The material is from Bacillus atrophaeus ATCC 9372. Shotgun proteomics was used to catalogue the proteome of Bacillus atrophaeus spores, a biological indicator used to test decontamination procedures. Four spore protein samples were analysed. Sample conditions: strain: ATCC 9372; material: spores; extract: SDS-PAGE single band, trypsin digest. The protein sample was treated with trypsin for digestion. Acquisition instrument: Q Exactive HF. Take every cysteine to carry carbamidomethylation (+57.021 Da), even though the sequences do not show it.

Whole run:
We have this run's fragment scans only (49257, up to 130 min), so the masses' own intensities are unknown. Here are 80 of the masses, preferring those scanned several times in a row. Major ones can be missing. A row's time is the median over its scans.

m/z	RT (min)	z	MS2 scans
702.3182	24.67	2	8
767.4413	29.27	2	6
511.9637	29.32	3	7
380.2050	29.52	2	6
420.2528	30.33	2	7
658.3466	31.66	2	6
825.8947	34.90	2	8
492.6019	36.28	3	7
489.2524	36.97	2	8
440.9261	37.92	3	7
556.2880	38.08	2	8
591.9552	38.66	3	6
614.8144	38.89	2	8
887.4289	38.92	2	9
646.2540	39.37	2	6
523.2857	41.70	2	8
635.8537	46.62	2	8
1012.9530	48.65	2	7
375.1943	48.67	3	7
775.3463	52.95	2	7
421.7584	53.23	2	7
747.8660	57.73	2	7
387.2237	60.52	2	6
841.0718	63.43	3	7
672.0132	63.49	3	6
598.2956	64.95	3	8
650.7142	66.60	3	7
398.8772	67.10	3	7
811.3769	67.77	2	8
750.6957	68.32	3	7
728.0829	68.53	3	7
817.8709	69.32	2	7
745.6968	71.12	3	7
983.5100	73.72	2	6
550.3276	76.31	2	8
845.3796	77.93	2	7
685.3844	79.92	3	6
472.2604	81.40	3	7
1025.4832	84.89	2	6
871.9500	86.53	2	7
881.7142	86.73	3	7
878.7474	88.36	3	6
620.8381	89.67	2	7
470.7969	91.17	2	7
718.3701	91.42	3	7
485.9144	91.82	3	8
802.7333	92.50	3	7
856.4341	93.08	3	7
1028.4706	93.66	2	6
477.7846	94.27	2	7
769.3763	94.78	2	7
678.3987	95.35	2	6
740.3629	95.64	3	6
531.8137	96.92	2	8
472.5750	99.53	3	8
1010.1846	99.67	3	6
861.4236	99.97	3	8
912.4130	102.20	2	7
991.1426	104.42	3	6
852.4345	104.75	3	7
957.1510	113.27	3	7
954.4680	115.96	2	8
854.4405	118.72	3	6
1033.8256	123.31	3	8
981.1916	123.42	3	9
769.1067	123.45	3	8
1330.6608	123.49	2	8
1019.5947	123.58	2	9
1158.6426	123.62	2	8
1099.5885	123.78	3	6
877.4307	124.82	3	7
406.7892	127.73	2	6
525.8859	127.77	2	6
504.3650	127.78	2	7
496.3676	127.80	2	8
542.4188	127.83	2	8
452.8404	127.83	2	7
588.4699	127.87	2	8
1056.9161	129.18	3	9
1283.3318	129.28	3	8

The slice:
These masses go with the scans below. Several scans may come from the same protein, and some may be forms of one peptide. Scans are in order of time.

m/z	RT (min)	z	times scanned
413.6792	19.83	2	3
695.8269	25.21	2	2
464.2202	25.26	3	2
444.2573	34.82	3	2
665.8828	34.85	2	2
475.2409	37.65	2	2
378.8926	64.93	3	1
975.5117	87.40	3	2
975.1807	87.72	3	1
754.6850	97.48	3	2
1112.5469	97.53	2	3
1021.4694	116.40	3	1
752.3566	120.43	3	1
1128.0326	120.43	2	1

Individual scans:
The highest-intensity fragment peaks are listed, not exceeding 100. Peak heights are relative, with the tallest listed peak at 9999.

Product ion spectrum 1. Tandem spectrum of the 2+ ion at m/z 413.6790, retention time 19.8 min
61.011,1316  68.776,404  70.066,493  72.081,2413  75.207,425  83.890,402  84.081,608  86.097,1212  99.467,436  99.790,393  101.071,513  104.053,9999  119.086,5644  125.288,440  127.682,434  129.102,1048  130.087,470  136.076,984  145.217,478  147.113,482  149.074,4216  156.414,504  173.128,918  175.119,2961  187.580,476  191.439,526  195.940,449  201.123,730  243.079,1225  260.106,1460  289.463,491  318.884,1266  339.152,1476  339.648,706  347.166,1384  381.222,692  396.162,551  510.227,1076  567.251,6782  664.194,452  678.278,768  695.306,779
Top candidate: MQGYGDR
Confidence: very high, 99%
Ion assignments: immonium Q = 101.071, immonium M = 104.053, immonium Y = 136.076, y1+ = 175.119, b2-NH3+ = 243.079, b2+ = 260.106, y6-H2O++ = 339.152, y6-NH3++ = 339.648, y3+ = 347.166, y4+ = 510.227, y5+ = 567.251, y6-NH3+ = 678.278, y6+ = 695.306

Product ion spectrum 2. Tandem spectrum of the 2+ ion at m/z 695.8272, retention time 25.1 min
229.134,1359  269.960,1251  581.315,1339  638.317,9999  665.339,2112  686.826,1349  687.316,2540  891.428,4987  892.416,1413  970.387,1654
Top candidate: DNNRPENVNYR
Confidence: high, 90%
Ion assignments: y10++ = 638.317, y5+ = 665.339, precursor-H2O++ = 686.826, precursor-NH3++ = 687.316, y7+ = 891.428

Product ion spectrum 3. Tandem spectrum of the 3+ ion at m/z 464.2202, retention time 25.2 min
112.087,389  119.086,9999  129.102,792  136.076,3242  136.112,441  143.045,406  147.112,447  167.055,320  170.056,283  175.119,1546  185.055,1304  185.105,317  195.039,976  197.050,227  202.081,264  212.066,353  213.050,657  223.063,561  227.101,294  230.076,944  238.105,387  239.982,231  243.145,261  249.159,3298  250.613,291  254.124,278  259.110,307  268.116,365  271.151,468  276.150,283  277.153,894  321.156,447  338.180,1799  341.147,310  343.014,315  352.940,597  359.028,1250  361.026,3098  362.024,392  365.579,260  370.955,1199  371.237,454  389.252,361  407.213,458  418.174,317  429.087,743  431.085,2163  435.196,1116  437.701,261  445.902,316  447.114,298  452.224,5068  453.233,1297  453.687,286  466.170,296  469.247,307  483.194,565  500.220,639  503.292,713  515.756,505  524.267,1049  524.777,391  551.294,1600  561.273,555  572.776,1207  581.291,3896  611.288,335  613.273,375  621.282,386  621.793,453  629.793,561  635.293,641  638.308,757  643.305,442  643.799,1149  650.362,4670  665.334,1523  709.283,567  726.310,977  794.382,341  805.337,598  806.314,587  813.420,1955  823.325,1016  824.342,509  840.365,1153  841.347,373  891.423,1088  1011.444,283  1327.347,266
Same neutral mass as scan 2, in a different charge state and at about the same time. The peaks in common include that scan's y5+, y7+ and y10++.
Top candidate: DNNRPENVNYR
Confidence: very high, 99%
Ion assignments: immonium R-NH3 = 112.087, immonium Y = 136.076, y1+ = 175.119, a2+ = 202.081, b2-H2O+ = 212.066, b2-NH3+ = 213.050, b2+ = 230.076, b4++ = 250.613, y4++ = 276.150, y2-NH3+ = 321.156, y2+ = 338.180, int(PEN) = 341.147, y3-NH3+ = 435.196, y7-NH3++ = 437.701, y3+ = 452.224, b4-NH3+ = 483.194, b4+ = 500.220, y8-NH3++ = 515.756, y8++ = 524.267, y4+ = 551.294, y9-NH3++ = 572.776, y9++ = 581.291, y10-NH3++ = 629.793, y10++ = 638.308, y5+ = 665.334, b6-NH3+ = 709.283, b6+ = 726.310, y6+ = 794.382, b7-NH3+ = 823.325, b7+ = 840.365, y7+ = 891.423

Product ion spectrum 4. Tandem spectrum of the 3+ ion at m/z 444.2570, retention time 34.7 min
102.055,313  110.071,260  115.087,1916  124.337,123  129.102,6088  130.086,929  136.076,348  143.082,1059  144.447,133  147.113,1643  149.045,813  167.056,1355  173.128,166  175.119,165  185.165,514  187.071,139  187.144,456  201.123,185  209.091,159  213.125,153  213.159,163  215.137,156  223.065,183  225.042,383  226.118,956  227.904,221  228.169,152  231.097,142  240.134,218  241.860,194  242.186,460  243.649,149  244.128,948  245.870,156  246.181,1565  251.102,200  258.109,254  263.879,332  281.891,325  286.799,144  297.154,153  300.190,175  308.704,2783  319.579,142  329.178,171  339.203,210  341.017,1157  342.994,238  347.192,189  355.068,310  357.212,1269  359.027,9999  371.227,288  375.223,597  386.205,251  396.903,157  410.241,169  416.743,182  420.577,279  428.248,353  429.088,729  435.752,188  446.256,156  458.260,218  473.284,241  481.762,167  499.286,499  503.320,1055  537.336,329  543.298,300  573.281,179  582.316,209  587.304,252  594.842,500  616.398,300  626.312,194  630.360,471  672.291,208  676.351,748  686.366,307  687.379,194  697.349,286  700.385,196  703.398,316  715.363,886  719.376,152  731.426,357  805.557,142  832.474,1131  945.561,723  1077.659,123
Top candidate: AADKITDLKEVK
Confidence: very high, 99%
Ion assignments: immonium E = 102.055, a2+ = 115.087, y1-H2O+ = 129.102, y1-NH3+ = 130.086, b2+ = 143.082, y1+ = 147.113, y2-H2O+ = 228.169, y4-NH3++ = 243.649, y2+ = 246.181, b3+ = 258.109, y5-NH3++ = 300.190, y5++ = 308.704, y3-H2O+ = 357.212, int(LKE) = 371.227, y3+ = 375.223, b4+ = 386.205, y7++ = 416.743, y11+++ = 420.577, int(ADKI) = 428.248, int(DKIT) = 458.260, y8++ = 473.284, b5+ = 499.286, y4+ = 503.320, y9++ = 537.336, b10++ = 543.298, b6-H2O+ = 582.316, y10++ = 594.842, y5+ = 616.398, y11++ = 630.360, b7-H2O+ = 697.349, b7+ = 715.363, y6+ = 731.426, y7+ = 832.474, y8+ = 945.561

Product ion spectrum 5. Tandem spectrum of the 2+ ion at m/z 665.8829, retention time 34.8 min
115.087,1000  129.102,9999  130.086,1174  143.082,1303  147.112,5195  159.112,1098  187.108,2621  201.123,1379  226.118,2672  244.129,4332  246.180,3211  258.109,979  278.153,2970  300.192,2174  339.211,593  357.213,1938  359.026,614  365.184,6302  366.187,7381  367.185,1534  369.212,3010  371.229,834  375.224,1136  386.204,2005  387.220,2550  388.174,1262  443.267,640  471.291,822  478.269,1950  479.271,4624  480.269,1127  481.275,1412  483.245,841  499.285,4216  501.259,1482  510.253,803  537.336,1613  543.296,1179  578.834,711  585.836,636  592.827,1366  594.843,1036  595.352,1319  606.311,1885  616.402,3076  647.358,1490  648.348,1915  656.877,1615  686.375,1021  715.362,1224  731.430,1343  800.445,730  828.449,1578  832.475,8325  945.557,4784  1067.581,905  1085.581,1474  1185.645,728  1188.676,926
Same neutral mass as scan 4, in a different charge state and at about the same time. Recurring here: scan 4's y2+, y3+, y5+, y6+, y7+, y8+, y9++ and y10++.
Top candidate: AADKITDLKEVK
Confidence: very high, 99%
Ion assignments: a2+ = 115.087, y1-H2O+ = 129.102, y1-NH3+ = 130.086, b2+ = 143.082, y1+ = 147.112, int(DK) = 244.129, y2+ = 246.180, b3+ = 258.109, y3-H2O+ = 357.213, int(LKE) = 371.229, y3+ = 375.224, b4+ = 386.204, a5+ = 471.291, b5-H2O+ = 481.275, b5+ = 499.285, y9++ = 537.336, b10++ = 543.296, y10-H2O++ = 585.836, b11++ = 592.827, y10++ = 594.843, y5+ = 616.402, precursor-H2O++ = 656.877, b7+ = 715.362, y6+ = 731.430, b8+ = 828.449, y7+ = 832.475, y8+ = 945.557, b10-H2O+ = 1067.581, b10+ = 1085.581, y10+ = 1188.676

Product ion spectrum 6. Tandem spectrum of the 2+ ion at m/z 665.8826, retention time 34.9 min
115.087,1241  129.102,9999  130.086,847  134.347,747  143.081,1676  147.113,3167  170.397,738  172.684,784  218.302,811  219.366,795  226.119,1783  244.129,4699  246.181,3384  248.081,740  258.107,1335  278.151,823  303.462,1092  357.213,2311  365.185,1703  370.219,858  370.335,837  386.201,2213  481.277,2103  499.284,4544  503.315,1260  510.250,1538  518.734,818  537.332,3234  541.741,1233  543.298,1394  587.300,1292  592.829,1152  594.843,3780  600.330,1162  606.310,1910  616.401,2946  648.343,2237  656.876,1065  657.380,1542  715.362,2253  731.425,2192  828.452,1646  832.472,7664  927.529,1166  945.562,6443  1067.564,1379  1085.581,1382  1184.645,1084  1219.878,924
Same precursor as scan 5 and at about the same time. Recurring here: that scan's y1+, y2+, y5+, y6+, y7+, y8+, y9++ and y10++.
Top candidate: AADKITDLKEVK
Confidence: very high, 99%
Ion assignments: a2+ = 115.087, y1-H2O+ = 129.102, y1-NH3+ = 130.086, b2+ = 143.081, y1+ = 147.113, int(DK) = 244.129, y2+ = 246.181, b3+ = 258.107, y3-H2O+ = 357.213, b4+ = 386.201, b5-H2O+ = 481.277, b5+ = 499.284, y4+ = 503.315, y9++ = 537.332, b10++ = 543.298, b11++ = 592.829, y10++ = 594.843, b6+ = 600.330, y5+ = 616.401, precursor-H2O++ = 656.876, precursor-H2O++ isotope = 657.380, b7+ = 715.362, y6+ = 731.425, b8+ = 828.452, y7+ = 832.472, y8+ = 945.562, b10-H2O+ = 1067.564, b10+ = 1085.581, b11+ = 1184.645

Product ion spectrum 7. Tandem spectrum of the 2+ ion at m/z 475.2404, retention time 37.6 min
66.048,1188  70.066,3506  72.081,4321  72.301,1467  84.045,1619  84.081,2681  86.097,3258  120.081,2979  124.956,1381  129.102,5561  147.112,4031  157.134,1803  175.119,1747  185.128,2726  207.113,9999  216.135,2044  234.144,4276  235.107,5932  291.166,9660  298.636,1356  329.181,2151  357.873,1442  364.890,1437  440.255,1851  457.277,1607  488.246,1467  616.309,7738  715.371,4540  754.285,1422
Top candidate: SFVGASPER
Confidence: very high, 99%
Ion assignments: immonium P = 70.066, immonium V = 72.081, immonium E-H2O = 84.045, immonium F = 120.081, y1+ = 175.119, a2+ = 207.113, b2+ = 235.107, y4+ = 488.246, y6+ = 616.309, y7+ = 715.371

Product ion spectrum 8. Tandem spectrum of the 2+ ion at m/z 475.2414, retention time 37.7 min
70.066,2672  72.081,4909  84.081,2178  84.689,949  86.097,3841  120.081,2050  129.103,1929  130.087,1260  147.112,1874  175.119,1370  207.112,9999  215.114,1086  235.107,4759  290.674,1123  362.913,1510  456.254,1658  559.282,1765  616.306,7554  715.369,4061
Same precursor as scan 7 and at about the same time. Shared peaks include scan 7's b2+, y1+, y6+ and y7+.
Top candidate: SFVGASPER
Confidence: very high, 99%
Ion assignments: immonium P = 70.066, immonium V = 72.081, immonium F = 120.081, y1+ = 175.119, a2+ = 207.112, b2+ = 235.107, y5+ = 559.282, y6+ = 616.306, y7+ = 715.369

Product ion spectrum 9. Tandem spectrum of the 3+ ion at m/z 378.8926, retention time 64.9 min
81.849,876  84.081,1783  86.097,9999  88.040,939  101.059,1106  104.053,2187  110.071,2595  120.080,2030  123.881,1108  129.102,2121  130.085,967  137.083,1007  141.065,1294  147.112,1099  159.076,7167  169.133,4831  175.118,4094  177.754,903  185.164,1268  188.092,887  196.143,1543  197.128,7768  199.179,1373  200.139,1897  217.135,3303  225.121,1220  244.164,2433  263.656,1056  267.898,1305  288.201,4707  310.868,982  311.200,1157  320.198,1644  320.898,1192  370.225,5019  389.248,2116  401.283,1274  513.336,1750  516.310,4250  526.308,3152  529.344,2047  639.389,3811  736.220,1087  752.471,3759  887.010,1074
Top candidate: DAPVIIHTLR
Confidence: very high, 99%
Ion assignments: immonium L/I = 86.097, a1+ = 88.040, immonium H = 110.071, a2+ = 159.076, int(PV-CO) = 169.133, y1+ = 175.118, int(PV) = 197.128, y4++ = 263.656, y2+ = 288.201, y5++ = 320.198, y3+ = 389.248, y4+ = 526.308, y5+ = 639.389, y6+ = 752.471

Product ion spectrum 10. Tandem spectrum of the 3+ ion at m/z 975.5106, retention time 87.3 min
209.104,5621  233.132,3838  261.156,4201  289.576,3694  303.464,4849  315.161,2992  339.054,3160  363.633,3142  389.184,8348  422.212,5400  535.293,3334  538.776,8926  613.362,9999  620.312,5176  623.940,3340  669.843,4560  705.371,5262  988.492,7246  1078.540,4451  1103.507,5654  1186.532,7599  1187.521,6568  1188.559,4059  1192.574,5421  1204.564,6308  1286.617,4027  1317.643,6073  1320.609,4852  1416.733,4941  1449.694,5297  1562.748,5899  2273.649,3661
Top candidate: HANVIVAGDQAYVAVVLTN[+0.9840]GQKGEVENK
Confidence: high, 85%
Ion assignments: b2+ = 209.104, y2+ = 261.156, b4+ = 422.212, b5+ = 535.293, b11++ = 538.776, b12++ = 620.312, b13++ = 669.843, b14++ = 705.371, y9+ = 988.492, y11+ = 1204.564, y12+ = 1317.643, y13+ = 1416.733

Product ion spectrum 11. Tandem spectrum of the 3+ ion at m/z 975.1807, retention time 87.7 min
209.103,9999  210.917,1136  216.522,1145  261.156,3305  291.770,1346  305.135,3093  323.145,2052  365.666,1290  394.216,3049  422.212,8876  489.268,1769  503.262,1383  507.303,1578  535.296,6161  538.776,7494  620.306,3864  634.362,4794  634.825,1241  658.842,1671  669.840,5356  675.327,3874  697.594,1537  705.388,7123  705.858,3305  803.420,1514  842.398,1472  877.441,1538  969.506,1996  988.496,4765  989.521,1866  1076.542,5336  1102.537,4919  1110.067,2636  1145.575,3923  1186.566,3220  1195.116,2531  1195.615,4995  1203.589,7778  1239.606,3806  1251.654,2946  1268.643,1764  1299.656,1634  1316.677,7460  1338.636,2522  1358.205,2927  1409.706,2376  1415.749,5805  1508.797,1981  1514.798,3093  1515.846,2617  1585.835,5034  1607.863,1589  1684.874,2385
Compared with scan 10, this peptide measures about 0.99 Da lighter. The peaks in common include that scan's b2+, b4+, b5+, b11++, b12++, b13++, y2+ and y9+. Moved by the same mass: scan 10's y11+ to 1203.589, y12+ to 1316.677, y13+ to 1415.749.
Top candidate: HANVIVAGDQAYVAVVLTNGQKGEVENK
Confidence: very high, 99%
Ion assignments: b2+ = 209.103, y2+ = 261.156, b3-H2O+ = 305.135, b3+ = 323.145, a4+ = 394.216, b4+ = 422.212, y4+ = 489.268, b10++ = 503.262, a5+ = 507.303, b5+ = 535.296, b11++ = 538.776, b12++ = 620.306, b6+ = 634.362, y12++ = 658.842, b13++ = 669.840, y6+ = 675.327, b7+ = 705.388, y7+ = 803.420, b9+ = 877.441, precursor-NH3+++ = 969.506, y9+ = 988.496, b11+ = 1076.542, y10+ = 1102.537, y21++ = 1110.067, y22++ = 1145.575, y11-NH3+ = 1186.566, y23++ = 1195.116, y23++ isotope = 1195.615, y11+ = 1203.589, b12+ = 1239.606, y24++ = 1251.654, y12-NH3+ = 1299.656, y12+ = 1316.677, y26++ = 1358.205, b14+ = 1409.706, y13+ = 1415.749, b15+ = 1508.797, y14+ = 1514.798, y15+ = 1585.835, b16+ = 1607.863

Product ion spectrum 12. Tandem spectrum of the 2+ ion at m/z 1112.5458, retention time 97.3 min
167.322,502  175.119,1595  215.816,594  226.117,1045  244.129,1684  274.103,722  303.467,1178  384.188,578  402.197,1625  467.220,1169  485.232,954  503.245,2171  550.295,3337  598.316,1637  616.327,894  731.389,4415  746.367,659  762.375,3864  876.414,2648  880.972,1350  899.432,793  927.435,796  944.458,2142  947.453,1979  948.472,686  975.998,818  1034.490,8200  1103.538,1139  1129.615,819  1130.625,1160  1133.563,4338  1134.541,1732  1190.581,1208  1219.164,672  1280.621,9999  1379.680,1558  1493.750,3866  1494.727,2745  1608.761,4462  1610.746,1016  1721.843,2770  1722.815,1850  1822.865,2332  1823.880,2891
Top candidate: SADKTIDNVFVSANPDFVER
Confidence: very high, 99%
Ion assignments: y1+ = 175.119, int(DK) = 244.129, b3+ = 274.103, b4-H2O+ = 384.188, b4+ = 402.197, b5-H2O+ = 485.232, b5+ = 503.245, y4+ = 550.295, b6-H2O+ = 598.316, b6+ = 616.327, y6+ = 762.375, y7+ = 876.414, b9-NH3+ = 927.435, b9+ = 944.458, y8+ = 947.453, y17++ = 975.998, y9+ = 1034.490, precursor-H2O++ = 1103.538, y10+ = 1133.563, y11+ = 1280.621, y12+ = 1379.680, y13+ = 1493.750, y14+ = 1608.761, y15+ = 1721.843

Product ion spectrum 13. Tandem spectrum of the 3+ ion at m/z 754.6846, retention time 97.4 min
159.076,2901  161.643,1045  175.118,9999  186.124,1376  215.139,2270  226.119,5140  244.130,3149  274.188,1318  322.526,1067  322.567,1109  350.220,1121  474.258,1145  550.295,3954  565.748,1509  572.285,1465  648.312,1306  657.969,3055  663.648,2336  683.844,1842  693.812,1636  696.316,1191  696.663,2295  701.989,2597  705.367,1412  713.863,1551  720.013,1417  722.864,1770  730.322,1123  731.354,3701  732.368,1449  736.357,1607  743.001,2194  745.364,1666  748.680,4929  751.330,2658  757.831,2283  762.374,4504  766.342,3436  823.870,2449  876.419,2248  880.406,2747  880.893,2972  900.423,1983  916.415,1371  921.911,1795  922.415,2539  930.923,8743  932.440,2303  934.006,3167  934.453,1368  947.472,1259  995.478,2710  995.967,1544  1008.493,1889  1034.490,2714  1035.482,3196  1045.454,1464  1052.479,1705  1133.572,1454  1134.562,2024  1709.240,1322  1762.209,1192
Top candidate: no peptide assigned

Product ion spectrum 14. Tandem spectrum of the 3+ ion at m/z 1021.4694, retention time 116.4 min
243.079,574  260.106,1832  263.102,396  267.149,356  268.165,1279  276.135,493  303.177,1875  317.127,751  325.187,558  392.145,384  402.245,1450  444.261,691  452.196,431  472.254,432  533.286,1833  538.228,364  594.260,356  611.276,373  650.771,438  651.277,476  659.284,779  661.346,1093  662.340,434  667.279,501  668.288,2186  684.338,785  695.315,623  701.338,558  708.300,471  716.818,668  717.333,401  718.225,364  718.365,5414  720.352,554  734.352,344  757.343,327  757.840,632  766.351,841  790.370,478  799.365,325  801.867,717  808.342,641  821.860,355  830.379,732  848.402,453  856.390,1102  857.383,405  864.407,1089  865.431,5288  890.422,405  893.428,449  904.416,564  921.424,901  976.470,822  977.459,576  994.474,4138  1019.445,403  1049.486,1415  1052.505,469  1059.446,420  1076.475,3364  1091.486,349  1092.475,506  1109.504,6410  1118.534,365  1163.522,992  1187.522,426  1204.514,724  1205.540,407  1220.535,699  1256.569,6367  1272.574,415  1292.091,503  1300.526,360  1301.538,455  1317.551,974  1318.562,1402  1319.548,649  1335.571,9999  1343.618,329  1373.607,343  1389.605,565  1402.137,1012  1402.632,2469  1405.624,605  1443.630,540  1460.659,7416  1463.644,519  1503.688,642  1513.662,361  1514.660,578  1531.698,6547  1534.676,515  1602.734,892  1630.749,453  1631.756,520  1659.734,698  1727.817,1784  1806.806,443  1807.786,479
Top candidate: MQGYGDRIQNGDPVAGFFDEFGQMVQR
Confidence: very high, 99%
Ion assignments: b2-NH3+ = 243.079, b2+ = 260.106, int(FD) = 263.102, y4++ = 267.149, int(PVA) = 268.165, int(AGF) = 276.135, y2+ = 303.177, b3+ = 317.127, int(PVAG) = 325.187, int(FDE) = 392.145, y3+ = 402.245, int(PVAGF) = 472.254, y4+ = 533.286, b12-H2O++ = 659.284, y5+ = 661.346, b12++ = 668.288, y6-NH3+ = 701.338, b13-NH3++ = 708.300, b13++ = 716.818, y6+ = 718.365, b14-H2O++ = 757.343, b14-NH3++ = 757.840, b14++ = 766.351, b15++ = 801.867, b7+ = 808.342, b16-NH3++ = 821.860, b16++ = 830.379, y7-NH3+ = 848.402, y15++ = 864.407, y7+ = 865.431, a8+ = 893.428, b8+ = 921.424, y8-H2O+ = 976.470, b18++ = 977.459, y8+ = 994.474, b9+ = 1049.486, y9-H2O+ = 1091.486, y9-NH3+ = 1092.475, y9+ = 1109.504, b10+ = 1163.522, b11+ = 1220.535, y10+ = 1256.569, y23++ = 1292.091, b12-H2O+ = 1317.551, b12-NH3+ = 1318.562, b12+ = 1335.571, y25++ = 1402.137, y25++ isotope = 1402.632, y12-NH3+ = 1443.630, y12+ = 1460.659, a14+ = 1503.688, b14-H2O+ = 1513.662, b14-NH3+ = 1514.660, b14+ = 1531.698, b15+ = 1602.734, y14+ = 1630.749, a16+ = 1631.756, b16+ = 1659.734, y15+ = 1727.817, b17+ = 1806.806

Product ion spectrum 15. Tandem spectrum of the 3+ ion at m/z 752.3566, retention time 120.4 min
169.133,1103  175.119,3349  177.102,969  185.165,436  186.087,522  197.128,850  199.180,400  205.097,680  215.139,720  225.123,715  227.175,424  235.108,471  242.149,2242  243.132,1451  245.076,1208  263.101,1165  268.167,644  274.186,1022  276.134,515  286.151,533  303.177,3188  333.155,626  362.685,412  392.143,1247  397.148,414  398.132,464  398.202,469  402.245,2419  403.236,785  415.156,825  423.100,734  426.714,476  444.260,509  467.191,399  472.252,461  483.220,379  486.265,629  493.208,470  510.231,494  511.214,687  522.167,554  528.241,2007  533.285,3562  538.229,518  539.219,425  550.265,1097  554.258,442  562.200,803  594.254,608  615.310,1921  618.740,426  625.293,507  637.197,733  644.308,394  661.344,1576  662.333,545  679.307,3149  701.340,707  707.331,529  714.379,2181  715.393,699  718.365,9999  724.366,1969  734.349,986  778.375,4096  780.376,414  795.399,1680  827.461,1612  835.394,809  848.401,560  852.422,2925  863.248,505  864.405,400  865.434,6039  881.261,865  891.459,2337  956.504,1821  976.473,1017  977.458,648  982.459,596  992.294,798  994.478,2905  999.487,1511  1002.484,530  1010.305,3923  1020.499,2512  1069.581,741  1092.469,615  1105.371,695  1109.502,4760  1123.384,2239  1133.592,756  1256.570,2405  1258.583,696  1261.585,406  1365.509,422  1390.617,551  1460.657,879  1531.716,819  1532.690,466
Compared with scan 14, this peptide measures about 807.34 Da lighter. The peaks in common include scan 14's y5+, y6+, y7+, y8+, y9+, y10+, y12+ and y15++. Moved by the same mass: scan 14's b9+ to 242.149 (b2+ here), b12+ to 528.241 (b5+ here), b14+ to 724.366 (b7+ here), b15+ to 795.399 (b8+ here), b17+ to 999.487 (b10+ here).
Top candidate: IQNGDPVAGFFDEFGQMVQR
Confidence: very high, 99%
Ion assignments: int(PV-CO) = 169.133, y1+ = 175.119, int(GF-CO) = 177.102, int(GQ) = 186.087, int(PV) = 197.128, int(GF) = 205.097, b2-NH3+ = 225.123, int(FD-CO) = 235.108, b2+ = 242.149, int(DE) = 245.076, int(FD) = 263.101, int(PVA) = 268.167, int(AGF) = 276.134, y2-NH3+ = 286.151, y2+ = 303.177, int(FGQ) = 333.155, int(FDE) = 392.143, y3+ = 402.245, int(QNGD) = 415.156, int(GFFD) = 467.191, int(PVAGF) = 472.252, b5-H2O+ = 510.231, b5-NH3+ = 511.214, b5+ = 528.241, y4+ = 533.285, b6+ = 625.293, y5+ = 661.344, y6-NH3+ = 701.340, b7-NH3+ = 707.331, y6+ = 718.365, b7+ = 724.366, b8-NH3+ = 778.375, b8+ = 795.399, b9-NH3+ = 835.394, y7-NH3+ = 848.401, b9+ = 852.422, y15++ = 864.405, y7+ = 865.434, y8-H2O+ = 976.473, y8-NH3+ = 977.458, b10-NH3+ = 982.459, y8+ = 994.478, b10+ = 999.487, y9-NH3+ = 1092.469, y9+ = 1109.502, y10+ = 1256.570, b12+ = 1261.585, b13+ = 1390.617, y12+ = 1460.657
Likely co-fragmented peptide: CDM[+15.9949]VDDEELLELVEM[+15.9949]EVR (3+, m/z 752.66): y2+ = 274.186, b3+ = 423.100, b4+ = 522.167, y4+ = 550.265, b5+ = 637.197, y5+ = 679.307, b7+ = 881.261, y7+ = 891.459, b8+ = 1010.305, y8+ = 1020.499, b9+ = 1123.384, y9+ = 1133.592, b11+ = 1365.509

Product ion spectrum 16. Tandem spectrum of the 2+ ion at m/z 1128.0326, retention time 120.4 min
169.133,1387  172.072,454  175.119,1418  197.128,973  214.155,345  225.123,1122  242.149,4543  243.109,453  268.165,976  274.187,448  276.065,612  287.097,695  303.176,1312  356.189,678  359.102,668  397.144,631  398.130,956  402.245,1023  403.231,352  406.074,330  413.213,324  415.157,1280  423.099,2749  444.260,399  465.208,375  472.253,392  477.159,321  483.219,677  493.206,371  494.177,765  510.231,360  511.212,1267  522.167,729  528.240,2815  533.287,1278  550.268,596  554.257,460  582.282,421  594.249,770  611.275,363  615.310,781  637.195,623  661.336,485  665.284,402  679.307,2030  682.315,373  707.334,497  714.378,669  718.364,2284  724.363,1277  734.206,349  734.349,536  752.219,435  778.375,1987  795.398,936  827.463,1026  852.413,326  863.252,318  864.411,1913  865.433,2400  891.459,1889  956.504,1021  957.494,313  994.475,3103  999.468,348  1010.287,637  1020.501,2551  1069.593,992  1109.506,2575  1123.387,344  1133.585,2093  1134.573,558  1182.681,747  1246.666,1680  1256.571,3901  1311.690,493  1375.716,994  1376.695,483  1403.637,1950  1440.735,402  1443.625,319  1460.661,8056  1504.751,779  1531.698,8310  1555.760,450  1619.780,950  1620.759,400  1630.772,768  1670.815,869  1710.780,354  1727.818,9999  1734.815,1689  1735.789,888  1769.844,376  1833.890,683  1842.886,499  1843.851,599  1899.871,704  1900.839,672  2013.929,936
Same neutral mass as scan 15, at another charge and at about the same time. The peaks in common include that scan's y4+, y6+, y7+, y8+, y9+, y10+, y12+ and y15++.
Top candidate: IQNGDPVAGFFDEFGQMVQR
Confidence: very high, 99%
Ion assignments: int(PV-CO) = 169.133, int(NG) = 172.072, y1+ = 175.119, int(PV) = 197.128, a2+ = 214.155, b2-NH3+ = 225.123, b2+ = 242.149, int(QN) = 243.109, int(PVA) = 268.165, int(NGD) = 287.097, y2+ = 303.176, b3+ = 356.189, y3+ = 402.245, b4+ = 413.213, int(QNGD) = 415.157, int(PVAGF) = 472.253, b5-H2O+ = 510.231, b5-NH3+ = 511.212, b5+ = 528.240, y4+ = 533.287, b7-NH3+ = 707.334, y6+ = 718.364, b7+ = 724.363, b8-NH3+ = 778.375, b8+ = 795.398, b9+ = 852.413, y15++ = 864.411, y7+ = 865.433, y8+ = 994.475, y9+ = 1109.506, y10+ = 1256.571, y11+ = 1403.637, y12-NH3+ = 1443.625, y12+ = 1460.661, y13+ = 1531.698, y14+ = 1630.772, y15-NH3+ = 1710.780, y15+ = 1727.818, y17+ = 1899.871
Likely co-fragmented peptide: CDM[+15.9949]VDDEELLELVEM[+15.9949]EVR (2+, m/z 1128.48): y2+ = 274.187, b2+ = 276.065, y3+ = 403.231, b3+ = 423.099, b4+ = 522.167, y4+ = 550.268, b5+ = 637.195, y5+ = 679.307, b6+ = 752.219, y7+ = 891.459, y8+ = 1020.501, b9+ = 1123.387, y9+ = 1133.585, y10+ = 1246.666, y11+ = 1375.716, y12+ = 1504.751, y13+ = 1619.780, y14+ = 1734.815

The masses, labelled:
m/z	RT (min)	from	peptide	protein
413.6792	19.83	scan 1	MQGYGDR	Lipoprotein (A0ABN3Z653)
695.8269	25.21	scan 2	DNNRPENVNYR	Lipoprotein (A0ABN3Z653)
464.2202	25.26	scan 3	DNNRPENVNYR	Lipoprotein (A0ABN3Z653)
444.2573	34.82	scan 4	AADKITDLKEVK	Lipoprotein (A0ABN3Z653)
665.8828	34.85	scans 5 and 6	AADKITDLKEVK	Lipoprotein (A0ABN3Z653)
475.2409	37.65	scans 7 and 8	SFVGASPER	menF
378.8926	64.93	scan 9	DAPVIIHTLR	ispD
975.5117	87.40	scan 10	HANVIVAGDQAYVAVVLTN[+0.9840]GQKGEVENK	Lipoprotein (A0ABN3Z653)
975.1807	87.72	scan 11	HANVIVAGDQAYVAVVLTNGQKGEVENK	Lipoprotein (A0ABN3Z653)
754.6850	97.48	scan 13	unknown	-
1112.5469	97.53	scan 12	SADKTIDNVFVSANPDFVER	Lipoprotein (A0ABN3Z653)
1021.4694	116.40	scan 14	MQGYGDRIQNGDPVAGFFDEFGQMVQR	Lipoprotein (A0ABN3Z653)
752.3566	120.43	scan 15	IQNGDPVAGFFDEFGQMVQR	Lipoprotein (A0ABN3Z653)
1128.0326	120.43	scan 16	IQNGDPVAGFFDEFGQMVQR	Lipoprotein (A0ABN3Z653)

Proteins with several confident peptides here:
- Scans 1, 2, 3, 4, 5, 6, 10, 11, 12, 14, 15 and 16: 7 peptides of Lipoprotein (BATR1942_02175, A0ABN3Z653). These scans cover residues 33-43, 92-131 and 142-188 of its 194 residues.